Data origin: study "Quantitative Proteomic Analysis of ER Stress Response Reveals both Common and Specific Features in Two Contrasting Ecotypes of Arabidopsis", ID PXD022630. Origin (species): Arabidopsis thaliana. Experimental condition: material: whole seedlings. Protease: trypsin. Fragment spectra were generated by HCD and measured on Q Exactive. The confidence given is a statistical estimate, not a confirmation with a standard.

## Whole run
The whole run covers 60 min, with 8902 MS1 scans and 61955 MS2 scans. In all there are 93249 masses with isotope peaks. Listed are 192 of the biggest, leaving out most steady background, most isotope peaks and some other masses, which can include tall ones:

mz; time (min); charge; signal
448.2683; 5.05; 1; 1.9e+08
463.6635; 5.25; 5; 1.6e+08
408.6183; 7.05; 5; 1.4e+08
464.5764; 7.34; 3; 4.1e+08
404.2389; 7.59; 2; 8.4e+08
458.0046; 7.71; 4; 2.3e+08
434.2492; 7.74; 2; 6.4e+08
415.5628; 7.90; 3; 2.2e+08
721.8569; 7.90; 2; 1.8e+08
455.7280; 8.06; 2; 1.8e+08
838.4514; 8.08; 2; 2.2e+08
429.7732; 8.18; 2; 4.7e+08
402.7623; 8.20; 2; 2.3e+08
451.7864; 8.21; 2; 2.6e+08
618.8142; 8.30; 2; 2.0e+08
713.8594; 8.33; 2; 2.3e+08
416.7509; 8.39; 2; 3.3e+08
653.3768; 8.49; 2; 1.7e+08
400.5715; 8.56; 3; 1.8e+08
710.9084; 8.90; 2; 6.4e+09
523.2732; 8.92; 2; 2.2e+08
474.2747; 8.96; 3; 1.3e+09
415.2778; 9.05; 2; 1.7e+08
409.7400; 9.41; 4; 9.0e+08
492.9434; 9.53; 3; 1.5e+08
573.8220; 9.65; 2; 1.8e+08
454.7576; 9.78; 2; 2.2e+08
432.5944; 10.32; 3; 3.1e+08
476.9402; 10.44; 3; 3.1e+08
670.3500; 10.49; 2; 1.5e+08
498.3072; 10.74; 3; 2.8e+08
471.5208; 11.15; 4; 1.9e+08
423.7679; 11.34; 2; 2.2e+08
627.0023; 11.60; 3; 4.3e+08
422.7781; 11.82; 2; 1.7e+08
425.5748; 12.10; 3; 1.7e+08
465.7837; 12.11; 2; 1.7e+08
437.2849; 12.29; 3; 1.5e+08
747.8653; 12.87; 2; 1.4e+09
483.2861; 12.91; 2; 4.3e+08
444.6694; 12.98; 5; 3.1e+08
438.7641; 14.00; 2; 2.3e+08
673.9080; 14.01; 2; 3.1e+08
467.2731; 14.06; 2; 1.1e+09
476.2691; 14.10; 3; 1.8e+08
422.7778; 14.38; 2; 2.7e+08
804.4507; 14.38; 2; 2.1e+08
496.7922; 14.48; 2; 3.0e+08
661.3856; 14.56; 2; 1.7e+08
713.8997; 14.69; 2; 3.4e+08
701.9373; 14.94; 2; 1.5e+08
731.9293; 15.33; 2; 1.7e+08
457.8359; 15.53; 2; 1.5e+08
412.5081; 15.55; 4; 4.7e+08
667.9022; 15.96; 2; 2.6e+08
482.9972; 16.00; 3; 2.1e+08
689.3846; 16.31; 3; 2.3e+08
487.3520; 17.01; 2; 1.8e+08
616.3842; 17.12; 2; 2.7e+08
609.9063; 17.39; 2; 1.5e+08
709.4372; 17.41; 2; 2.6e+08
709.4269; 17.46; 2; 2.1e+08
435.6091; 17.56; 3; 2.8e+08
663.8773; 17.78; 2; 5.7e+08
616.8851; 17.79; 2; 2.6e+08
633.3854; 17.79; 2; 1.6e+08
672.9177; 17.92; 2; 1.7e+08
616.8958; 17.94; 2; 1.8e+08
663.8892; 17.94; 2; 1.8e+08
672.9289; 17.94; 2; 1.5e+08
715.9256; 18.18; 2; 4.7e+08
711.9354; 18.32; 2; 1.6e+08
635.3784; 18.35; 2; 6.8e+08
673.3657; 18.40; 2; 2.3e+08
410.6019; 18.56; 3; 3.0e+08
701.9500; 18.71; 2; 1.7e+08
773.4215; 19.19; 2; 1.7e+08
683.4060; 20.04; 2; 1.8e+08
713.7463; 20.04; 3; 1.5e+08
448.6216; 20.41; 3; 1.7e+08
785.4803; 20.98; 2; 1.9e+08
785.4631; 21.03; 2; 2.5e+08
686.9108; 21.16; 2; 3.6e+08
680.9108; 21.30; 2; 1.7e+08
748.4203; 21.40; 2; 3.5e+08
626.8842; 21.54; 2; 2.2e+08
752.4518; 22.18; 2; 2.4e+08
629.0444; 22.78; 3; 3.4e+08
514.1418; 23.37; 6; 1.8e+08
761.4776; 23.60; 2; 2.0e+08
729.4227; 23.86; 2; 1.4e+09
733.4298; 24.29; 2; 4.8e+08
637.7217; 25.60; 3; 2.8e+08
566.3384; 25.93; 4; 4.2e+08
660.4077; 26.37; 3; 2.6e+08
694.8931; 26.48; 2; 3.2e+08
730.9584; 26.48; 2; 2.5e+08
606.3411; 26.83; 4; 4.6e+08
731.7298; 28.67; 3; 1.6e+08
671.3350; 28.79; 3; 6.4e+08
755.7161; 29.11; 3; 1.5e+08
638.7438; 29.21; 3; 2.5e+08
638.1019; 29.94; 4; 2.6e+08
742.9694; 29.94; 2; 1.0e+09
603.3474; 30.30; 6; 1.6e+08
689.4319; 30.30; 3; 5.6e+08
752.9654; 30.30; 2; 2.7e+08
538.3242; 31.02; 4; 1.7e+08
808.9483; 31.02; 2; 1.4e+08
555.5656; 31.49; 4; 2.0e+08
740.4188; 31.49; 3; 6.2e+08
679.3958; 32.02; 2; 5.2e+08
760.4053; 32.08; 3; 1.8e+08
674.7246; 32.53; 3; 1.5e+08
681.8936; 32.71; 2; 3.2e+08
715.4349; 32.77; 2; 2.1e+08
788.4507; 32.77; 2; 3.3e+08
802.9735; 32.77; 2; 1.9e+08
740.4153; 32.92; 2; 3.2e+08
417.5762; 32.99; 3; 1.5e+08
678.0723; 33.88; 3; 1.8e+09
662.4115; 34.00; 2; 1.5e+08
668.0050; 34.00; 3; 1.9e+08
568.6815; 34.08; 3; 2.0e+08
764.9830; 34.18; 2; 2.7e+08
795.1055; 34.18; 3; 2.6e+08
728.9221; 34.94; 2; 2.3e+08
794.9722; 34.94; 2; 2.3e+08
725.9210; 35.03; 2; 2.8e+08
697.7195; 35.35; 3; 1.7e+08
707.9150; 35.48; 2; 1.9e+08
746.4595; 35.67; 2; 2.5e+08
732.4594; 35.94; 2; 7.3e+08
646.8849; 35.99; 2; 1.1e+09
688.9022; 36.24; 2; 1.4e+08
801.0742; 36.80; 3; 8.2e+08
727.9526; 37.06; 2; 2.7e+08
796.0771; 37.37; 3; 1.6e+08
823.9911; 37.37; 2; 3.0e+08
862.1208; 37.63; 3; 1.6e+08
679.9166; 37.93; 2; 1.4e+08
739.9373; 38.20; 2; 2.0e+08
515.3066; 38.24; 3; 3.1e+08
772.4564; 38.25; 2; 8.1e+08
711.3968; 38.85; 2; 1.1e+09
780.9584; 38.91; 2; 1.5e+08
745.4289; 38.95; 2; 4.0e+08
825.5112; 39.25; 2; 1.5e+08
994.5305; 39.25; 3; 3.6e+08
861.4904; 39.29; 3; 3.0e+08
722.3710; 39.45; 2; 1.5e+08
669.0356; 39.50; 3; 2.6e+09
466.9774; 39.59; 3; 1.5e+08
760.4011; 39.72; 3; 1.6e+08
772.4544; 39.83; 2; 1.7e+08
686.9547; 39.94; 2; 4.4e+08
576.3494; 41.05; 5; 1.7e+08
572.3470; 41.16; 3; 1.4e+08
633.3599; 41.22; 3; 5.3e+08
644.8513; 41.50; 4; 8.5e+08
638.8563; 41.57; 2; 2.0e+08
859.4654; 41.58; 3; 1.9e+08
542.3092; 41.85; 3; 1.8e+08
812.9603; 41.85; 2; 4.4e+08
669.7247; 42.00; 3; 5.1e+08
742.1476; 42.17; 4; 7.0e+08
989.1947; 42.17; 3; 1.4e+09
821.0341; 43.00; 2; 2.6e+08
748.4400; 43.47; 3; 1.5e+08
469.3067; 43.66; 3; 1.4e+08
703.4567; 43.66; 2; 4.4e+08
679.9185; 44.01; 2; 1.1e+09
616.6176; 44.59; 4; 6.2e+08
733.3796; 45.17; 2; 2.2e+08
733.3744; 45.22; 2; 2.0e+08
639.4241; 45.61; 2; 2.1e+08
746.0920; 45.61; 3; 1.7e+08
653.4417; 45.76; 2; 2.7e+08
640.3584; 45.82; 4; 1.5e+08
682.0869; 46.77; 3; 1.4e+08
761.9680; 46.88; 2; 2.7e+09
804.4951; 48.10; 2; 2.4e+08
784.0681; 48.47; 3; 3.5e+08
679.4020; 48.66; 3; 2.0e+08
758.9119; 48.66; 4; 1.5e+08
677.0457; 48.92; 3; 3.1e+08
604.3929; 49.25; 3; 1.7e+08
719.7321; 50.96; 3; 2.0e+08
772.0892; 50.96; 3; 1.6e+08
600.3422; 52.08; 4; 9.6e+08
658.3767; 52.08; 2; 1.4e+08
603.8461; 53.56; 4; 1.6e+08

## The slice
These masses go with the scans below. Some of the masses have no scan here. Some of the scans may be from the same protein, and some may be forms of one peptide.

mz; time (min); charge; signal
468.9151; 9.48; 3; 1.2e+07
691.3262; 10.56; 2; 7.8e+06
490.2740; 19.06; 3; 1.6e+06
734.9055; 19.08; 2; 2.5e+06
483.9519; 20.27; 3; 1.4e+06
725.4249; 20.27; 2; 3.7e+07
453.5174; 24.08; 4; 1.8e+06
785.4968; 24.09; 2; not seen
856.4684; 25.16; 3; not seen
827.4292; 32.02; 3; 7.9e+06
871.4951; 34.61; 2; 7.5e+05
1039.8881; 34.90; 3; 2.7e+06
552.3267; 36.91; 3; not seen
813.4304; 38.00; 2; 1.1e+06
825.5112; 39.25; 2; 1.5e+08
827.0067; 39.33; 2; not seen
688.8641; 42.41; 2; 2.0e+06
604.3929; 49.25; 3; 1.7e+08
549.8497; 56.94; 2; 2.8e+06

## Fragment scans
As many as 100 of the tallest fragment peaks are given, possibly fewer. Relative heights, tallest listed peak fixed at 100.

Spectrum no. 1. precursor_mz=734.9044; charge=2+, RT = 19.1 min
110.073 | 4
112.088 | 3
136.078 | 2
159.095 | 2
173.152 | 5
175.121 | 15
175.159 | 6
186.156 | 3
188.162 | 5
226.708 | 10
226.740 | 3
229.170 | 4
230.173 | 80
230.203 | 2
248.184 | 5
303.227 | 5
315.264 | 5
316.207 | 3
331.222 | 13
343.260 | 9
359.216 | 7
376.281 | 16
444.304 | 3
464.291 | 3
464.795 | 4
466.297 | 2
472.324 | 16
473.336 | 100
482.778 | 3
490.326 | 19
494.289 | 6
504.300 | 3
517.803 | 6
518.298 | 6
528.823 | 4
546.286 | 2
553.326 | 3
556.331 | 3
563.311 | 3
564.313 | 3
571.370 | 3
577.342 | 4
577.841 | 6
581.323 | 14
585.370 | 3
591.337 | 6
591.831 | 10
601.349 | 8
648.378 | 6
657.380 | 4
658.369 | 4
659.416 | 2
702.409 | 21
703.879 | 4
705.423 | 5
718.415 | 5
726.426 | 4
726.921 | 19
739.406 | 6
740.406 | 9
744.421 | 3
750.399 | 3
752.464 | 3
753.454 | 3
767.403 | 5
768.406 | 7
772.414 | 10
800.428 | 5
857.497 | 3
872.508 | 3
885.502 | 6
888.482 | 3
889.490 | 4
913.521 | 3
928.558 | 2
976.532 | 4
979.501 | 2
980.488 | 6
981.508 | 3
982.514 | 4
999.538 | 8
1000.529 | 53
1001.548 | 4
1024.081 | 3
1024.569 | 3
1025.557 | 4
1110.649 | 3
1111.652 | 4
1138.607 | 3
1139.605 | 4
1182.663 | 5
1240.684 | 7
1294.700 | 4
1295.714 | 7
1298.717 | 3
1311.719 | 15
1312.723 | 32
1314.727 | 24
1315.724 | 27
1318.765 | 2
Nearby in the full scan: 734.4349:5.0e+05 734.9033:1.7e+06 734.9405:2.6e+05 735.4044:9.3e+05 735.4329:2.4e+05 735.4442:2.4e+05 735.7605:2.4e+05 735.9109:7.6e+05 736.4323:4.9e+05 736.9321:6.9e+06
Suggested sequence: [TMT6plex]-TYSWPDNK[TMT6plex] (0.90)
From: Alternative NAD(P)H-ubiquinone oxidoreductase C1, chloroplastic/mitochondrial (NDC1, Q8GXR9)
What each peak is:
y(1)	376.281
y(2)	490.326
y(4)	702.409
y(5)	888.482
b(1)	331.222
b(2)	494.289
b(3)	581.323
b(4)	767.403
b(3)-H2O	563.311
a(1)	303.227
a(2)	466.297
a(3)	553.326
a(4)	739.406
imm Y	136.078
imm W	159.095
whole tag	230.173

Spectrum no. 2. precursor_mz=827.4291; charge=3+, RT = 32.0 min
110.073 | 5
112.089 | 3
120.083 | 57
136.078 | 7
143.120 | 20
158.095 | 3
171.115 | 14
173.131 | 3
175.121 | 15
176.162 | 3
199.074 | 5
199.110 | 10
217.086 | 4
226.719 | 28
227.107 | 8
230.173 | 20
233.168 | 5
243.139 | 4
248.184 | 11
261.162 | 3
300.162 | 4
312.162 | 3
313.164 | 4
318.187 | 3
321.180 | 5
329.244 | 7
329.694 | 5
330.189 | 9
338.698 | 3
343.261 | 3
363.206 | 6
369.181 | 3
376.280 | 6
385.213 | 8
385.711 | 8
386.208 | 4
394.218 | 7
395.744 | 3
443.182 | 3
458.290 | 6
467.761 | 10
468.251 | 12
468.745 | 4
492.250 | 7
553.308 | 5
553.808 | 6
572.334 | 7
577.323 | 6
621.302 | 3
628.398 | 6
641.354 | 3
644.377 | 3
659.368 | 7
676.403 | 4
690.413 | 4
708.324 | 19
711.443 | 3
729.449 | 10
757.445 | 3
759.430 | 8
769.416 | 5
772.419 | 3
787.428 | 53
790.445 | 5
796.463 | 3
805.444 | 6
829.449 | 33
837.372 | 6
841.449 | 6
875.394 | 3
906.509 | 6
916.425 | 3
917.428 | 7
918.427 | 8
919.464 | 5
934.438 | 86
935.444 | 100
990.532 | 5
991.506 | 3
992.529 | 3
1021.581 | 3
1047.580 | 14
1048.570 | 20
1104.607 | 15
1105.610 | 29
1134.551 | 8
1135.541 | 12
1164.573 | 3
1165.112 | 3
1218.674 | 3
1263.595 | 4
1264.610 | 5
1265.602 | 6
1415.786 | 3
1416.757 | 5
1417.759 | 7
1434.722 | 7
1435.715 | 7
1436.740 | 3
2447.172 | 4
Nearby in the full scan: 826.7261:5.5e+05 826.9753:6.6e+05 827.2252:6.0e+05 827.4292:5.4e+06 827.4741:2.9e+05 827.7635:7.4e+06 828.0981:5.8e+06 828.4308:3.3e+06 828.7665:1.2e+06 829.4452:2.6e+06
Suggested sequence: [TMT6plex]-VENSQFIGLESIPESEESTR (0.99)
From: tRNA (carboxymethyluridine(34)-5-O)-methyltransferase (TRM9, Q94A09)
What each peak is:
y(1)	175.121
y(3)	363.206
y(4)	492.250
y(5)	621.302
y(6)	708.324
y(7)	837.372
y(8)	934.438
y(10)	1134.551
y(11)	1263.595
b(1)	329.244
b(2)	458.290
b(3)	572.334
b(4)	659.368
b(5)	787.428
b(7)	1047.580
b(8)	1104.607
y(1)-NH3	158.095
y(8)-H2O	916.425
b(4)-H2O	641.354
b(5)-H2O	769.416
b(11)-NH3	1416.757
a(5)	759.430
int(GLE)	300.162
int(FIG)	318.187
int(PESE)	443.182
imm R-NH3	112.089
imm F	120.083
whole tag	230.173
y(8) M+1	935.444
y(11) M+1	1264.610
y(11) M+2	1265.602
b(11)-NH3 M+1	1417.759

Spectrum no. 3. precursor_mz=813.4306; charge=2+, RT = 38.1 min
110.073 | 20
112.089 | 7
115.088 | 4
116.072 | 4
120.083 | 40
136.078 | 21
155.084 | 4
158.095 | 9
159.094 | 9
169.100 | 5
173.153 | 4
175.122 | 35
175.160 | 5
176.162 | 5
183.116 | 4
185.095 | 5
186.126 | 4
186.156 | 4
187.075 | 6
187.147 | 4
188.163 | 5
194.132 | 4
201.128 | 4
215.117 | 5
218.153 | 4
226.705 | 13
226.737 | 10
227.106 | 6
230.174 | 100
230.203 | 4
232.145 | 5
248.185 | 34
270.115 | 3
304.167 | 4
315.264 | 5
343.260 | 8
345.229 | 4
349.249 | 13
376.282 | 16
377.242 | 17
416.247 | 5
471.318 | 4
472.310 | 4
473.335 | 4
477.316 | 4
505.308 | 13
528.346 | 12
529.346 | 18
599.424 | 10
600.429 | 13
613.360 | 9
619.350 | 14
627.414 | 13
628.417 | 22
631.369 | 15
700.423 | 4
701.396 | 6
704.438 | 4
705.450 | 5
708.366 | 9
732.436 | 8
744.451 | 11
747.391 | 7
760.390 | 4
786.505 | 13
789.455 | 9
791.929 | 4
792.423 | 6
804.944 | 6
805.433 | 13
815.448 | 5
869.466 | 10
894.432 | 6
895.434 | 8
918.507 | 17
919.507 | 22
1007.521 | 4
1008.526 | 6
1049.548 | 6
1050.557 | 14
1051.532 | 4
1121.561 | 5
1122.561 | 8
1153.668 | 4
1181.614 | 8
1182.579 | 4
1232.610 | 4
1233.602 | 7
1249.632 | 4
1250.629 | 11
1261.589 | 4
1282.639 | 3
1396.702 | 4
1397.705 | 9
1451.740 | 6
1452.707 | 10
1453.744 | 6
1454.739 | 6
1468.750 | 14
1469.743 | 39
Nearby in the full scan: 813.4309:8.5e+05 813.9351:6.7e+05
Suggested sequence: [TMT6plex]-FQNLGEMMTLGR (0.99)
From: Alternative NAD(P)H-ubiquinone oxidoreductase C1, chloroplastic/mitochondrial (NDC1, Q8GXR9)
What each peak is:
y(1)	175.122
y(2)	232.145
y(3)	345.229
y(6)	708.366
y(8)	894.432
y(9)	1007.521
y(10)	1121.561
y(11)	1249.632
b(1)	377.242
b(2)	505.308
b(3)	619.350
b(4)	732.436
b(5)	789.455
b(6)	918.507
b(7)	1049.548
b(11)	1451.740
y(1)-NH3	158.095
y(2)-NH3	215.117
y(11)-NH3	1232.610
a(1)	349.249
a(2)	477.316
a(4)	704.438
imm R-NH3	112.089
imm F	120.083
whole tag	230.174

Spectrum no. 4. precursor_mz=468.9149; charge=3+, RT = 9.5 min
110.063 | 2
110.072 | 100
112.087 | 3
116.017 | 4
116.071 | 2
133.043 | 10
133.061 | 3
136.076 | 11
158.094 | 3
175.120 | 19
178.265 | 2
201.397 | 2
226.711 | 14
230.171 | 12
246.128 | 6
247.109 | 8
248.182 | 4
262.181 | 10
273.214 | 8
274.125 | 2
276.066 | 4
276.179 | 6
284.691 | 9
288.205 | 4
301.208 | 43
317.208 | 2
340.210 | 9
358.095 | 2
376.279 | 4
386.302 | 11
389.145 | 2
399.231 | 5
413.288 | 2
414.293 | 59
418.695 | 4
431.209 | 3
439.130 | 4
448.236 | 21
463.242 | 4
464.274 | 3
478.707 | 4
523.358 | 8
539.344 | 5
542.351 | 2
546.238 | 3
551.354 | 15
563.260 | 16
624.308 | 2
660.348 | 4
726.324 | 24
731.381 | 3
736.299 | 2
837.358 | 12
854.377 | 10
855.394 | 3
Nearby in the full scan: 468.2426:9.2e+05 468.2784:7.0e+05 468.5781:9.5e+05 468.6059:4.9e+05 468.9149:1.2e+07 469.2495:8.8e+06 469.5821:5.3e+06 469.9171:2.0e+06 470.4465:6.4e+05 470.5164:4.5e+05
Suggested sequence: [TMT6plex]-ALHQYDC[Carbamidomethyl]LR (0.90)
From: asparagine synthase (glutamine-hydrolyzing) (AT9943_LOCUS18787, A0A7G2FCI8)
What each peak is:
y(1)	175.120
y(2)	288.205
y(3)	448.236
y(4)	563.260
y(5)	726.324
y(6)	854.377
b(1)	301.208
b(2)	414.293
b(3)	551.354
b(3)++	276.179
b(4)++	340.210
y(1)-NH3	158.094
y(3)-NH3	431.209
y(4)-NH3	546.238
y(6)-NH3	837.358
y(6)-H2O++	418.695
a(1)	273.214
a(2)	386.302
a(3)	523.358
parent-NH3+++	463.242
int(C[Carbamidomethyl]L-CO)	246.128
int(C[Carbamidomethyl]L)	274.125
int(DC[Carbamidomethyl])	276.066
int(DC[Carbamidomethyl]L)	389.145
int(YDC[Carbamidomethyl])	439.130
imm H	110.072
imm R-NH3	112.087
imm C(cam)	133.043
imm Y	136.076
whole tag	230.171
y(6) M+1	855.394

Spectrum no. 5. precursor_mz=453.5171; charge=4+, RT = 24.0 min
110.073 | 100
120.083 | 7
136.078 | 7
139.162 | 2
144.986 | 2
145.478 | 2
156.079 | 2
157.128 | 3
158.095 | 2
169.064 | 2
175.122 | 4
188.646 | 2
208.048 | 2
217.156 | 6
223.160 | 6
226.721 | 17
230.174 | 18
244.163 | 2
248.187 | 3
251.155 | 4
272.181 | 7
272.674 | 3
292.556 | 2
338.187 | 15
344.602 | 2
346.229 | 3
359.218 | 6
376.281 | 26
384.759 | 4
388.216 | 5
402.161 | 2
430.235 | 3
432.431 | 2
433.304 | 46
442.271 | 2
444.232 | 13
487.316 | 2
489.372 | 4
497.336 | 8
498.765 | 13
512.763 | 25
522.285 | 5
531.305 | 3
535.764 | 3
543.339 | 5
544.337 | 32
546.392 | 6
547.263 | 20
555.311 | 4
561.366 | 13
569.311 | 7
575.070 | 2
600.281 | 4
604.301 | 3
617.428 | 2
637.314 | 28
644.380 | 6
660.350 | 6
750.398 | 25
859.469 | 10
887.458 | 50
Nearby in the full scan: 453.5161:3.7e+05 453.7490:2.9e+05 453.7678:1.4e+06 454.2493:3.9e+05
Suggested sequence: [TMT6plex]-EYDLHHILQGK[TMT6plex] (0.99)
From: Protein CHROMATIN REMODELING 24 (CHR24, Q8W103)
What each peak is:
y(1)	376.281
y(1)++	188.646
y(2)	433.304
y(2)++	217.156
y(3)	561.366
b(1)	359.218
b(2)	522.285
b(3)	637.314
b(4)	750.398
b(5)	887.458
b(5)++	444.232
b(6)++	512.763
b(7)++	569.311
y(3)-NH3	544.337
y(3)-NH3++	272.674
a(5)	859.469
int(LH-CO)	223.160
int(LH)	251.155
int(LHH)	388.216
imm H	110.073
imm Y	136.078
whole tag	230.174

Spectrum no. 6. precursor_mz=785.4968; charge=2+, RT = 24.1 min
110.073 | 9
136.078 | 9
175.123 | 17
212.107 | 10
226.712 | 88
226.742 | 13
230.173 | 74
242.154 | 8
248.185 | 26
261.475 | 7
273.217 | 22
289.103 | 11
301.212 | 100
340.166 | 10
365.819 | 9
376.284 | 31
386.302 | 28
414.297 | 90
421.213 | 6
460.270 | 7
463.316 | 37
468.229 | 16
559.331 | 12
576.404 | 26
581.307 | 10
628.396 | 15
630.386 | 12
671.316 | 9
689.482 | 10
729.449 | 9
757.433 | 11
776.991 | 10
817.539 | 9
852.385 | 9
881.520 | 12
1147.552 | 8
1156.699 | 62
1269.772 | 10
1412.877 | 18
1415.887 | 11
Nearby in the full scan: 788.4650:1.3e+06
Suggested sequence: [TMT6plex]-AIPNQQILSK[TMT6plex] (0.99)
From: Multiprotein-bridging factor 1a (MBF1A, Q9SJI8) (or a close relative)
What each peak is:
y(1)	376.284
y(2)	463.316
y(3)	576.404
y(4)	689.482
y(5)	817.539
y(8)	1156.699
y(9)	1269.772
b(1)	301.212
b(2)	414.297
b(6)	881.520
a(1)	273.217
a(2)	386.302
parent-NH3++	776.991
int(PN)	212.107
int(QI)	242.154
int(PNQ)	340.166
int(PNQQ)	468.229
int(PNQQI)	581.307
whole tag	230.173

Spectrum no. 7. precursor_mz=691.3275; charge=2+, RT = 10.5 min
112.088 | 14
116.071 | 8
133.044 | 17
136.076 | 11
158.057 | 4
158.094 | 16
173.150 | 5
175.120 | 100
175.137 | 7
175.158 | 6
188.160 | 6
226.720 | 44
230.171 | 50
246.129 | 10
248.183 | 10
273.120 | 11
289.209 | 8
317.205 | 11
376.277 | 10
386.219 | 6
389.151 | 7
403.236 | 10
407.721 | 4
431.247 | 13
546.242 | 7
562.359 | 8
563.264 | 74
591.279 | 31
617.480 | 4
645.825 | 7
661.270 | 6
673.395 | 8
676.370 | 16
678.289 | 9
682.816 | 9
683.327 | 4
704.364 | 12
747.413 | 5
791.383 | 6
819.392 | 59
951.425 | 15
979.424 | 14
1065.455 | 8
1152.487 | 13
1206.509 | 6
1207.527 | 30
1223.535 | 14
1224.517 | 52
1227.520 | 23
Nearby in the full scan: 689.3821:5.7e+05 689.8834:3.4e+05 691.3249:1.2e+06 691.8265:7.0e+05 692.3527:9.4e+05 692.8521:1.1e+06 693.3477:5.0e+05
Suggested sequence: [TMT6plex]-SNC[Carbamidomethyl]IDC[Carbamidomethyl]LDR (0.99)
From: Phosphoinositide phosphatase SAC7 (SAC7, Q9C5G5) (or a close relative)
What each peak is:
y(1)	175.120
y(3)	403.236
y(4)	563.264
y(5)	678.289
y(6)	791.383
y(7)	951.425
y(8)	1065.455
b(1)	317.205
b(2)	431.247
b(3)	591.279
b(4)	704.364
b(5)	819.392
b(6)	979.424
b(8)	1207.527
y(1)-NH3	158.094
y(2)-NH3	273.120
y(4)-NH3	546.242
y(5)-NH3	661.270
a(1)	289.209
a(4)	676.370
parent-NH3++	682.816
int(C[Carbamidomethyl]ID)	389.151
imm R-NH3	112.088
imm C(cam)	133.044
whole tag	230.171
parent-NH3++ M+1	683.327

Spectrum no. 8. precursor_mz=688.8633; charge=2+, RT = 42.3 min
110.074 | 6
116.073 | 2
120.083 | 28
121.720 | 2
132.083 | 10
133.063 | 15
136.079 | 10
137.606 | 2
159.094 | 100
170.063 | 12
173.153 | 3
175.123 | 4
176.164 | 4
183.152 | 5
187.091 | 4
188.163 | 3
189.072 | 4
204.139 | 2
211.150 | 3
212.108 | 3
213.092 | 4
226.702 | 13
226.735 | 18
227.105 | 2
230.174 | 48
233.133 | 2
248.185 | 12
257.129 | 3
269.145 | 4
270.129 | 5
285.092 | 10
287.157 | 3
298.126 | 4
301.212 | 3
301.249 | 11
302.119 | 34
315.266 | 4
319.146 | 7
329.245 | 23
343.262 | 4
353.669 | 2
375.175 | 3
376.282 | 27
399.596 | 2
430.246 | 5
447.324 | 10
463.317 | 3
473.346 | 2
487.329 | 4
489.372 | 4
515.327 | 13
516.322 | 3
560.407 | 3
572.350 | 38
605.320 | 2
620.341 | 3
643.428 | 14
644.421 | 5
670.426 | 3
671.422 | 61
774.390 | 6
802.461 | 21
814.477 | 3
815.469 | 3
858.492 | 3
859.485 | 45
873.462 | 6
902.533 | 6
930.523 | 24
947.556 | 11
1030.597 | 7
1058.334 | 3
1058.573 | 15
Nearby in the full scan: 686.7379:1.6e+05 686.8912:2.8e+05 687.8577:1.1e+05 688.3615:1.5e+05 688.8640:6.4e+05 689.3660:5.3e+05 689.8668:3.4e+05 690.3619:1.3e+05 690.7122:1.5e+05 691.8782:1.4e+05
Suggested sequence: [TMT6plex]-VWGVMGAQWN (0.99)
From: Cellulose synthase (AT9943_LOCUS21233, A0A7G2FHE6)
What each peak is:
y(1)	133.063
y(2)	319.146
b(1)	329.245
b(2)	515.327
b(3)	572.350
b(4)	671.422
b(5)	802.461
b(6)	859.485
b(7)	930.523
y(2)-NH3	302.119
a(1)	301.249
a(2)	487.329
a(4)	643.428
a(7)	902.533
int(MG)	189.072
int(GAQ)	257.129
imm W	159.094
whole tag	230.174
b(2) M+1	516.322
a(4) M+1	644.421

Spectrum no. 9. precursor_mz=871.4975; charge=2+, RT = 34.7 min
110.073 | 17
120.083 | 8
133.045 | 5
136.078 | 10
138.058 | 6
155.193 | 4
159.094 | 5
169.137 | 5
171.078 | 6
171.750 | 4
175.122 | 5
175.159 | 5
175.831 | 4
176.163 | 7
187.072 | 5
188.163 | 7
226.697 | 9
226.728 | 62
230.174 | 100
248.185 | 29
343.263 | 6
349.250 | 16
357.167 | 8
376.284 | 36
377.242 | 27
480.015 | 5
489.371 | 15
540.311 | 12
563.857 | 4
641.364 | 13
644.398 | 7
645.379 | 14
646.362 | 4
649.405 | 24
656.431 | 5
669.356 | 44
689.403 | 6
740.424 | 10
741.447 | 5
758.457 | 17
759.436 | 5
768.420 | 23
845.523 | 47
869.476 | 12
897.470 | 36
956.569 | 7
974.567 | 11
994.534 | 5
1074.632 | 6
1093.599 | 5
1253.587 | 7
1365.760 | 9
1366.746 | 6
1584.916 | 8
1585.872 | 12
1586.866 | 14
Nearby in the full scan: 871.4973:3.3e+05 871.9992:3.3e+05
Suggested sequence: [TMT6plex]-FYEVEPVC[Carbamidomethyl]IK[TMT6plex] (0.99)
From: AB hydrolase-1 domain-containing protein (AN1_LOCUS23983, A0A654G615)
What each peak is:
y(1)	376.284
y(2)	489.371
y(3)	649.405
y(5)	845.523
y(6)	974.567
y(9)	1365.760
b(1)	377.242
b(2)	540.311
b(3)	669.356
b(4)	768.420
b(5)	897.470
b(6)	994.534
b(7)	1093.599
b(9)	1366.746
y(6)-H2O	956.569
a(1)	349.250
a(3)	641.364
a(4)	740.424
a(5)	869.476
int(PVC[Carbamidomethyl])	357.167
imm F	120.083
imm C(cam)	133.045
imm Y	136.078
whole tag	230.174

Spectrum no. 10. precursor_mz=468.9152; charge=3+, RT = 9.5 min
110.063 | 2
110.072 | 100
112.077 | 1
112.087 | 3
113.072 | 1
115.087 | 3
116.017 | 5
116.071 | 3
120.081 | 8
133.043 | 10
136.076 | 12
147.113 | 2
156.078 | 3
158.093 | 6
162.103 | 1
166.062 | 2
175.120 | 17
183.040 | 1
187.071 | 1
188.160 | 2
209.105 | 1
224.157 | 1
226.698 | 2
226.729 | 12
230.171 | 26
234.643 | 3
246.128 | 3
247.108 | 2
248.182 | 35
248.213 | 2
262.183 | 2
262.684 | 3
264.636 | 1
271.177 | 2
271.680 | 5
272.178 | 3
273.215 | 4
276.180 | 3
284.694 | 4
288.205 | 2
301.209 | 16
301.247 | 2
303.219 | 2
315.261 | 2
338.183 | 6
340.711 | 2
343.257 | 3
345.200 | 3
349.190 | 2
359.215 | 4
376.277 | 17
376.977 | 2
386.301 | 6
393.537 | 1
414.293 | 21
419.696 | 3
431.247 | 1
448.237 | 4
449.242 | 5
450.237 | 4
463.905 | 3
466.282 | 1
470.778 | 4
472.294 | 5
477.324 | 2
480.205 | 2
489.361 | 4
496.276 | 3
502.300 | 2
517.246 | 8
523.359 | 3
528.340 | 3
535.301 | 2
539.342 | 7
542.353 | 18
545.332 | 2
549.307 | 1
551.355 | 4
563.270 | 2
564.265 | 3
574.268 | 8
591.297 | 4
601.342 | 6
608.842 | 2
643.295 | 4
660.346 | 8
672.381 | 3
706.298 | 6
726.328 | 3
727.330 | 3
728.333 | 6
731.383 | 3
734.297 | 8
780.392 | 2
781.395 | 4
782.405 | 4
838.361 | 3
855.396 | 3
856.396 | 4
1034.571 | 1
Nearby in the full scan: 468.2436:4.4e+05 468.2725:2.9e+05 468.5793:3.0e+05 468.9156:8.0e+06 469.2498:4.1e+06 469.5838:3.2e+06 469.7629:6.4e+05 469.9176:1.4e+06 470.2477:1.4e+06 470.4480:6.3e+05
The same precursor as scan 4 and at about the same time. Recurring here: that scan's b(1), b(2), b(3), b(3)++, y(1), y(2), y(3) and y(5).
Suggested sequence: [TMT6plex]-ALHQYDC[Carbamidomethyl]LR (0.90)
From: asparagine synthase (glutamine-hydrolyzing) (AT9943_LOCUS18787, A0A7G2FCI8)
What each peak is:
y(1)	175.120
y(2)	288.205
y(3)	448.237
y(5)	726.328
b(1)	301.209
b(2)	414.293
b(3)	551.355
b(3)++	276.180
y(1)-NH3	158.093
y(2)-NH3	271.177
a(1)	273.215
a(2)	386.301
a(3)	523.359
imm H	110.072
imm R-NH3	112.087
imm C(cam)	133.043
imm Y	136.076
whole tag	230.171

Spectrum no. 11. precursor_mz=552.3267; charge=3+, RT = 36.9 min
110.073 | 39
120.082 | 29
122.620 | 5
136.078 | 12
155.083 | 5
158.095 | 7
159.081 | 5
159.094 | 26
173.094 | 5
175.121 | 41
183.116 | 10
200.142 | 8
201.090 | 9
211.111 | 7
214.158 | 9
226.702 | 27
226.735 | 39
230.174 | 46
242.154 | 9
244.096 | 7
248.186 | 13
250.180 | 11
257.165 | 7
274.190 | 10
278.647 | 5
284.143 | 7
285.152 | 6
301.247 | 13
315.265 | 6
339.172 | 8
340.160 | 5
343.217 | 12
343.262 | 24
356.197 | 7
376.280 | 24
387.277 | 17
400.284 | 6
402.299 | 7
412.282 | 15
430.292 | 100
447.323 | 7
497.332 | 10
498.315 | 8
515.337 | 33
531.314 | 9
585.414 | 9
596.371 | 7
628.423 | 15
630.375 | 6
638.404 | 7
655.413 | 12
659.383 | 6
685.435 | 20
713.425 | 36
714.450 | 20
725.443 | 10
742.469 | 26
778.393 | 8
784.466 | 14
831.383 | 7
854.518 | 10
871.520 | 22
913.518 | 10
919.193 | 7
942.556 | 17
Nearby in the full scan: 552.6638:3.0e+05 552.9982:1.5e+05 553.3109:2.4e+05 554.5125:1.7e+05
Suggested sequence: [TMT6plex]-LSPWAENLQIVR (0.99)
From: asparagine synthase (glutamine-hydrolyzing) (AT9943_LOCUS18787, A0A7G2FCI8) (or a close relative)
What each peak is:
y(1)	175.121
y(2)	274.190
y(3)	387.277
y(4)	515.337
y(5)	628.423
y(6)	742.469
y(7)	871.520
y(8)	942.556
b(1)	343.262
b(2)	430.292
b(4)	713.425
b(5)	784.466
b(6)	913.518
y(1)-NH3	158.095
y(2)-NH3	257.165
y(4)-H2O	497.332
y(4)-NH3	498.315
y(6)-NH3	725.443
b(2)-H2O	412.282
a(1)	315.265
a(2)	402.299
a(4)	685.435
int(AE-CO)	173.094
int(AE)	201.090
int(LQ-CO)	214.158
int(LQ)	242.154
int(EN)	244.096
int(PW)	284.143
int(NLQ)	356.197
imm W	159.094
whole tag	230.174

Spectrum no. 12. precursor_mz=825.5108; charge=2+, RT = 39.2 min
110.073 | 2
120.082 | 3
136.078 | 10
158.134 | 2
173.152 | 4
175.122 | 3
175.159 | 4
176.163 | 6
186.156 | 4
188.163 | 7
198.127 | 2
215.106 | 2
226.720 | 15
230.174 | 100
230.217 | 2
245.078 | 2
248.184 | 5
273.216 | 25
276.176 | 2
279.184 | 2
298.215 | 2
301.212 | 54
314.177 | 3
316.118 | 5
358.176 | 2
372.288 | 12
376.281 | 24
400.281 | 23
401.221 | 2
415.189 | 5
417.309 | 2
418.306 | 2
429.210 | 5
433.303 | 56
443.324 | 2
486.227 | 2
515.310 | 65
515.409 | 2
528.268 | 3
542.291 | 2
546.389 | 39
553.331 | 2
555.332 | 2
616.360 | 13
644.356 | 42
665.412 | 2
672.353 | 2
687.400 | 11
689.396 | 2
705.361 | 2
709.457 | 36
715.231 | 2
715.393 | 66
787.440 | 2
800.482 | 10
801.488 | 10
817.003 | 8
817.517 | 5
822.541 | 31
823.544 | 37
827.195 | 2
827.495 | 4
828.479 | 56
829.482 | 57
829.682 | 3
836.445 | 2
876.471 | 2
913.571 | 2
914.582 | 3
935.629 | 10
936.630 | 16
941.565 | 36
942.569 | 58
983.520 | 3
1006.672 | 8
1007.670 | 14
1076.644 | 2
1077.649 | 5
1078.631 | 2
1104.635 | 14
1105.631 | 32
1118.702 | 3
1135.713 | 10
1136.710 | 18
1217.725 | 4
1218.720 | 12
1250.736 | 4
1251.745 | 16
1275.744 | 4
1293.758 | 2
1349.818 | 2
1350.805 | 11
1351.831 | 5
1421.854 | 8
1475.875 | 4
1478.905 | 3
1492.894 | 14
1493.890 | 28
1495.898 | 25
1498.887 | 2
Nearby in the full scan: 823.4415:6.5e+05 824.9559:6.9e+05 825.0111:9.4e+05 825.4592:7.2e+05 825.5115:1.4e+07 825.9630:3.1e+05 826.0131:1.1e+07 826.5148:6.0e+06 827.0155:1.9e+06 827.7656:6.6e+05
Suggested sequence: [TMT6plex]-AVDEAILYLGK[TMT6plex] (0.99)
From: Cellulose synthase (AT9943_LOCUS21233, A0A7G2FHE6)
What each peak is:
y(1)	376.281
y(2)	433.303
y(3)	546.389
y(4)	709.457
y(5)	822.541
y(6)	935.629
y(7)	1006.672
y(8)	1135.713
y(9)	1250.736
y(10)	1349.818
b(1)	301.212
b(2)	400.281
b(3)	515.310
b(4)	644.356
b(5)	715.393
b(6)	828.479
b(7)	941.565
b(8)	1104.635
b(9)	1217.725
a(1)	273.216
a(2)	372.288
a(4)	616.360
a(5)	687.400
a(6)	800.482
a(7)	913.571
a(8)	1076.644
parent-NH3++	817.003
int(VD)	215.106
int(DE)	245.078
int(AIL)	298.215
int(EAI)	314.177
int(DEA)	316.118
int(VDEA)	415.189
int(DEAI)	429.210
imm Y	136.078
whole tag	230.174
a(6) M+1	801.488
parent-NH3++ M+1	817.517
b(6) M+1	829.482

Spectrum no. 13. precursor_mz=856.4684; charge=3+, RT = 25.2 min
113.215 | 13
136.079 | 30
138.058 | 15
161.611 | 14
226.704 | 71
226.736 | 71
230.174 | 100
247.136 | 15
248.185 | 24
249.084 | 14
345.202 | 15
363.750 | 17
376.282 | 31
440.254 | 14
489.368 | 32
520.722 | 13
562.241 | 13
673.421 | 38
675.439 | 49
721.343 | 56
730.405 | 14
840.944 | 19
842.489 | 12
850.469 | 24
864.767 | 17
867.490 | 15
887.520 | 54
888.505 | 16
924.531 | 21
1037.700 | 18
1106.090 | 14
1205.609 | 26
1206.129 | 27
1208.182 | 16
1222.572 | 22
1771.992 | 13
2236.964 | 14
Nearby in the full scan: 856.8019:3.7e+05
Suggested sequence: [TMT6plex]-DNFDLGESDTK[TMT6plex]PDGELK[TMT6plex] (0.99)
From: DUF4057 domain-containing protein (AN1_LOCUS3563, A0A654EFG8)
What each peak is:
y(1)	376.282
y(2)	489.368
y(4)	675.439
y(6)	887.520
y(8)++	673.421
y(12)++	867.490
b(1)	345.202
b(4)	721.343
b(9)	1222.572
b(11)++	840.944
parent-H2O+++	850.469
whole tag	230.174

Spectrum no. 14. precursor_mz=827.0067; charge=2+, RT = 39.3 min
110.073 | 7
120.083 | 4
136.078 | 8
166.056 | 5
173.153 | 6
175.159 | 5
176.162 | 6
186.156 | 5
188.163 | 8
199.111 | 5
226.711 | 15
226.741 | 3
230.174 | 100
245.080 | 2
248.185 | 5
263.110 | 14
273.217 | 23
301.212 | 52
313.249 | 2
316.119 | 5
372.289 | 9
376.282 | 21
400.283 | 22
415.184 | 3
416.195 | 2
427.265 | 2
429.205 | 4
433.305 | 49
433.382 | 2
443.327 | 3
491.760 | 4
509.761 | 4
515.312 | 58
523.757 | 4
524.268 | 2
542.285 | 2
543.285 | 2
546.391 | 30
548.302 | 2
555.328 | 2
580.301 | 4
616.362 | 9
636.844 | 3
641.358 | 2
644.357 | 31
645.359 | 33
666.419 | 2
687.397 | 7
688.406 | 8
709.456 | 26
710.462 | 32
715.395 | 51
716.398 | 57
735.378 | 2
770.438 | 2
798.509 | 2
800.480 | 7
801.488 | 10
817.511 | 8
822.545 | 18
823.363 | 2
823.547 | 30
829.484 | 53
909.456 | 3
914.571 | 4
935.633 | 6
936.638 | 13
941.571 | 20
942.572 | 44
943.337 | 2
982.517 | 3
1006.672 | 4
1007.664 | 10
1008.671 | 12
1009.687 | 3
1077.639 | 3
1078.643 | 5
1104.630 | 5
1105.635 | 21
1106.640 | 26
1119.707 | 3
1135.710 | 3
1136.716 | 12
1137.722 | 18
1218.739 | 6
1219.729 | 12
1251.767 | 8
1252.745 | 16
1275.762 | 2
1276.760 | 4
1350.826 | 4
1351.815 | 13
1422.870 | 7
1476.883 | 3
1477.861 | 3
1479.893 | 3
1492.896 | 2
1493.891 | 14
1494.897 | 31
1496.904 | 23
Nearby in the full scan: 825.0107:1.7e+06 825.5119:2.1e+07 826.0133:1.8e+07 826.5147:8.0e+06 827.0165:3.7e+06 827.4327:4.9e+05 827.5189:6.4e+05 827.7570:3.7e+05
Suggested sequence: [TMT6plex]-AVDEAILYLGK[TMT6plex] picked at isotope +3 (0.90)
From: Cellulose synthase (AT9943_LOCUS21233, A0A7G2FHE6)
What each peak is:
y(1)	376.282
y(2)	433.305
y(3)	546.391
y(4)	709.456
y(5)	822.545
y(6)	935.633
y(7)	1006.672
y(8)	1135.710
b(1)	301.212
b(2)	400.283
b(3)	515.312
b(4)	644.357
b(5)	715.395
b(7)	941.571
b(8)	1104.630
a(1)	273.217
a(2)	372.289
a(4)	616.362
a(5)	687.397
int(DEA)	316.119
int(VDEA)	415.184
int(EAIL)	427.265
int(DEAI)	429.205
imm Y	136.078
whole tag	230.174
b(4) M+1	645.359
a(5) M+1	688.406
y(4) M+1	710.462
b(5) M+1	716.398
y(5) M+1	823.547
y(6) M+1	936.638
b(7) M+1	942.572
y(7) M+1	1007.664
y(7) M+2	1008.671
y(7) M+3	1009.687
b(8) M+1	1105.635
b(8) M+2	1106.640
y(8) M+1	1136.716
y(8) M+2	1137.722

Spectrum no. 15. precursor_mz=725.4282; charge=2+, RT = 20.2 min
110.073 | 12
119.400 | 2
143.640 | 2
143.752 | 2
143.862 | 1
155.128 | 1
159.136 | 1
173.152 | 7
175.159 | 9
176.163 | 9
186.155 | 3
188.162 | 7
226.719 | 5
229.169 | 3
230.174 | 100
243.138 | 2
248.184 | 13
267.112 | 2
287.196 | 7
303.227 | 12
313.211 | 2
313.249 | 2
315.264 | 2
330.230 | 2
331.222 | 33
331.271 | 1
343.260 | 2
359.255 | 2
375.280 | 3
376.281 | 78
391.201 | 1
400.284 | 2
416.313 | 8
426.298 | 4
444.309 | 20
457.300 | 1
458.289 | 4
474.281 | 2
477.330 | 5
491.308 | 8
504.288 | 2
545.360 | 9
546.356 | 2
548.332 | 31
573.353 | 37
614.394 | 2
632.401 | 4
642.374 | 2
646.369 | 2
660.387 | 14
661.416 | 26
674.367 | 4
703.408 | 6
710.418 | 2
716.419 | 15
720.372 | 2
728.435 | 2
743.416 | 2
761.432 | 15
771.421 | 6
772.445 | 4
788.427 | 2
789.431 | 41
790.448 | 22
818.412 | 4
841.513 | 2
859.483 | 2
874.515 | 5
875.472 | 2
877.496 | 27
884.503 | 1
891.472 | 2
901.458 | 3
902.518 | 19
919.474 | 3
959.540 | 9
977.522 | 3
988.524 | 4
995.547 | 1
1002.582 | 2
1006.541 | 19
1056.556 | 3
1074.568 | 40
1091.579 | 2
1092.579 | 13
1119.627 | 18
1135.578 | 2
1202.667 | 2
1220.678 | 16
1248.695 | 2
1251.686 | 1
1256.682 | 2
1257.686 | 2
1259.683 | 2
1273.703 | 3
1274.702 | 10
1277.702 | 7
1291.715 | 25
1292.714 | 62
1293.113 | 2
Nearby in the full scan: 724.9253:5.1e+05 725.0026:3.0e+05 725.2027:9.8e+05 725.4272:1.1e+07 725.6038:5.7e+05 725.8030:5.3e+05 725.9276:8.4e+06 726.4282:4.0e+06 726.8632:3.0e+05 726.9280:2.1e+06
Suggested sequence: [TMT6plex]-TLESELGDK[TMT6plex] (0.99)
From: Glutathione S-transferase U19 (GSTU19, Q9ZRW8) (or a close relative)
What each peak is:
y(1)	376.281
y(2)	491.308
y(3)	548.332
y(4)	661.416
y(6)	877.496
y(7)	1006.541
y(8)	1119.627
b(1)	331.222
b(2)	444.309
b(3)	573.353
b(4)	660.387
b(5)	789.431
b(6)	902.518
b(7)	959.540
b(8)	1074.568
y(1)-NH3	359.255
y(2)-NH3	474.281
y(5)-H2O	772.445
y(6)-H2O	859.483
y(7)-H2O	988.524
b(2)-H2O	426.298
b(4)-H2O	642.374
b(5)-H2O	771.421
b(6)-H2O	884.503
b(8)-H2O	1056.556
a(1)	303.227
a(2)	416.313
a(3)	545.360
a(4)	632.401
a(5)	761.432
a(6)	874.515
parent-H2O++	716.419
int(LE)	243.138
whole tag	230.174
a(3) M+1	546.356
b(5) M+1	790.448

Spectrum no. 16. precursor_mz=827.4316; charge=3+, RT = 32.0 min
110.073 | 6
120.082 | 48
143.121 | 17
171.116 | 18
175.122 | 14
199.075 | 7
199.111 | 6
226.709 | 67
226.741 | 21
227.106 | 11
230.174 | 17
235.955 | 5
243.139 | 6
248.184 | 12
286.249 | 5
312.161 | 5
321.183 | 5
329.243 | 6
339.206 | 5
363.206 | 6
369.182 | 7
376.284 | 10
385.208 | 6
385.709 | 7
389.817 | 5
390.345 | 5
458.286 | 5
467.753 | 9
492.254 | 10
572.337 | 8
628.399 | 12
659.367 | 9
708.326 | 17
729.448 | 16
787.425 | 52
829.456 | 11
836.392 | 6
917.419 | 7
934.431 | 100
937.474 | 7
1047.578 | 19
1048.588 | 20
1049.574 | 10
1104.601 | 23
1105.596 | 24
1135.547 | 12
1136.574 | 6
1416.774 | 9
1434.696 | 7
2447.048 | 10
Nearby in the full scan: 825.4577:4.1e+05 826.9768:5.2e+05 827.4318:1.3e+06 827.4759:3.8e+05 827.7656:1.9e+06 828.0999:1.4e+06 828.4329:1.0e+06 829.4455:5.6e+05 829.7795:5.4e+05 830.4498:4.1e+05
Same precursor as scan 2 and at about the same time. Shared peaks include that scan's b(5), b(7), b(8), y(1), y(3), y(4), y(6) and y(8).
Suggested sequence: [TMT6plex]-VENSQFIGLESIPESEESTR (0.99)
From: tRNA (carboxymethyluridine(34)-5-O)-methyltransferase (TRM9, Q94A09)
What each peak is:
y(1)	175.122
y(3)	363.206
y(4)	492.254
y(6)	708.326
y(8)	934.431
b(1)	329.243
b(2)	458.286
b(3)	572.337
b(4)	659.367
b(5)	787.425
b(7)	1047.578
b(8)	1104.601
y(8)-NH3	917.419
b(11)-NH3	1416.774
int(IG-CO)	143.121
int(IG)	171.116
int(PE-CO)	199.111
int(PE)	227.106
int(LE)	243.139
imm F	120.082
whole tag	230.174
b(7) M+1	1048.588
b(7) M+2	1049.574
b(8) M+1	1105.596

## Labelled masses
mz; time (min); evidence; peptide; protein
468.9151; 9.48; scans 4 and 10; [TMT6plex]-ALHQYDC[Carbamidomethyl]LR; asparagine synthase (glutamine-hydrolyzing) (A0A7G2FCI8)
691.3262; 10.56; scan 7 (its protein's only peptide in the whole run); [TMT6plex]-SNC[Carbamidomethyl]IDC[Carbamidomethyl]LDR; SAC7 (or a close relative) (rests on one peptide)
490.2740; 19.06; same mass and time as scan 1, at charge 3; [TMT6plex]-TYSWPDNK[TMT6plex]; NDC1
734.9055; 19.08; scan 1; [TMT6plex]-TYSWPDNK[TMT6plex]; NDC1
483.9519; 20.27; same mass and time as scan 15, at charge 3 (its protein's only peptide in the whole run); [TMT6plex]-TLESELGDK[TMT6plex]; GSTU19 (or a close relative) (rests on one peptide)
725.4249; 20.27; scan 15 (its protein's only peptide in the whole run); [TMT6plex]-TLESELGDK[TMT6plex]; GSTU19 (or a close relative) (rests on one peptide)
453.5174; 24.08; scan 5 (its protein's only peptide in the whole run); [TMT6plex]-EYDLHHILQGK[TMT6plex]; CHR24 (rests on one peptide)
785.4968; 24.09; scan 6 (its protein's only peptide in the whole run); [TMT6plex]-AIPNQQILSK[TMT6plex]; MBF1A (or a close relative) (rests on one peptide)
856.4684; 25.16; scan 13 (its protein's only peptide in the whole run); [TMT6plex]-DNFDLGESDTK[TMT6plex]PDGELK[TMT6plex]; DUF4057 domain-containing protein (A0A654EFG8) (rests on one peptide)
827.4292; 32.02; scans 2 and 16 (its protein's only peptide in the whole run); [TMT6plex]-VENSQFIGLESIPESEESTR; TRM9 (rests on one peptide)
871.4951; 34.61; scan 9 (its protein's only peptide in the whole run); [TMT6plex]-FYEVEPVC[Carbamidomethyl]IK[TMT6plex]; AB hydrolase-1 domain-containing protein (A0A654G615) (rests on one peptide)
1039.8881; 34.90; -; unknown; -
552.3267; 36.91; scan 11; [TMT6plex]-LSPWAENLQIVR; asparagine synthase (glutamine-hydrolyzing) (A0A7G2FCI8) (or a close relative)
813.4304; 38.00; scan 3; [TMT6plex]-FQNLGEMMTLGR; NDC1
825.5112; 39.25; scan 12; [TMT6plex]-AVDEAILYLGK[TMT6plex]; Cellulose synthase (A0A7G2FHE6)
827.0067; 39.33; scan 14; [TMT6plex]-AVDEAILYLGK[TMT6plex] picked at isotope +3; Cellulose synthase (A0A7G2FHE6)
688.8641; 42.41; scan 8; [TMT6plex]-VWGVMGAQWN; Cellulose synthase (A0A7G2FHE6)
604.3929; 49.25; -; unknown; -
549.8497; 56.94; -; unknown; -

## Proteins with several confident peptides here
- Scans 1 and 3: 2 peptides of Alternative NAD(P)H-ubiquinone oxidoreductase C1, chloroplastic/mitochondrial (NDC1, Q8GXR9). These scans cover residues 72-79 and 440-451 of its 519 residues.
- Scans 4, 10 and 11: 2 peptides of asparagine synthase (glutamine-hydrolyzing) (AT9943_LOCUS18787, A0A7G2FCI8). These scans cover residues 174-185 and 979-987 of its 1183 residues. 1 of the peptides could also come from a close relative.
- Scans 8, 12 and 14: 2 peptides of Cellulose synthase (AT9943_LOCUS21233, A0A7G2FHE6). These scans cover residues 98-108 and 241-250 of its 1409 residues.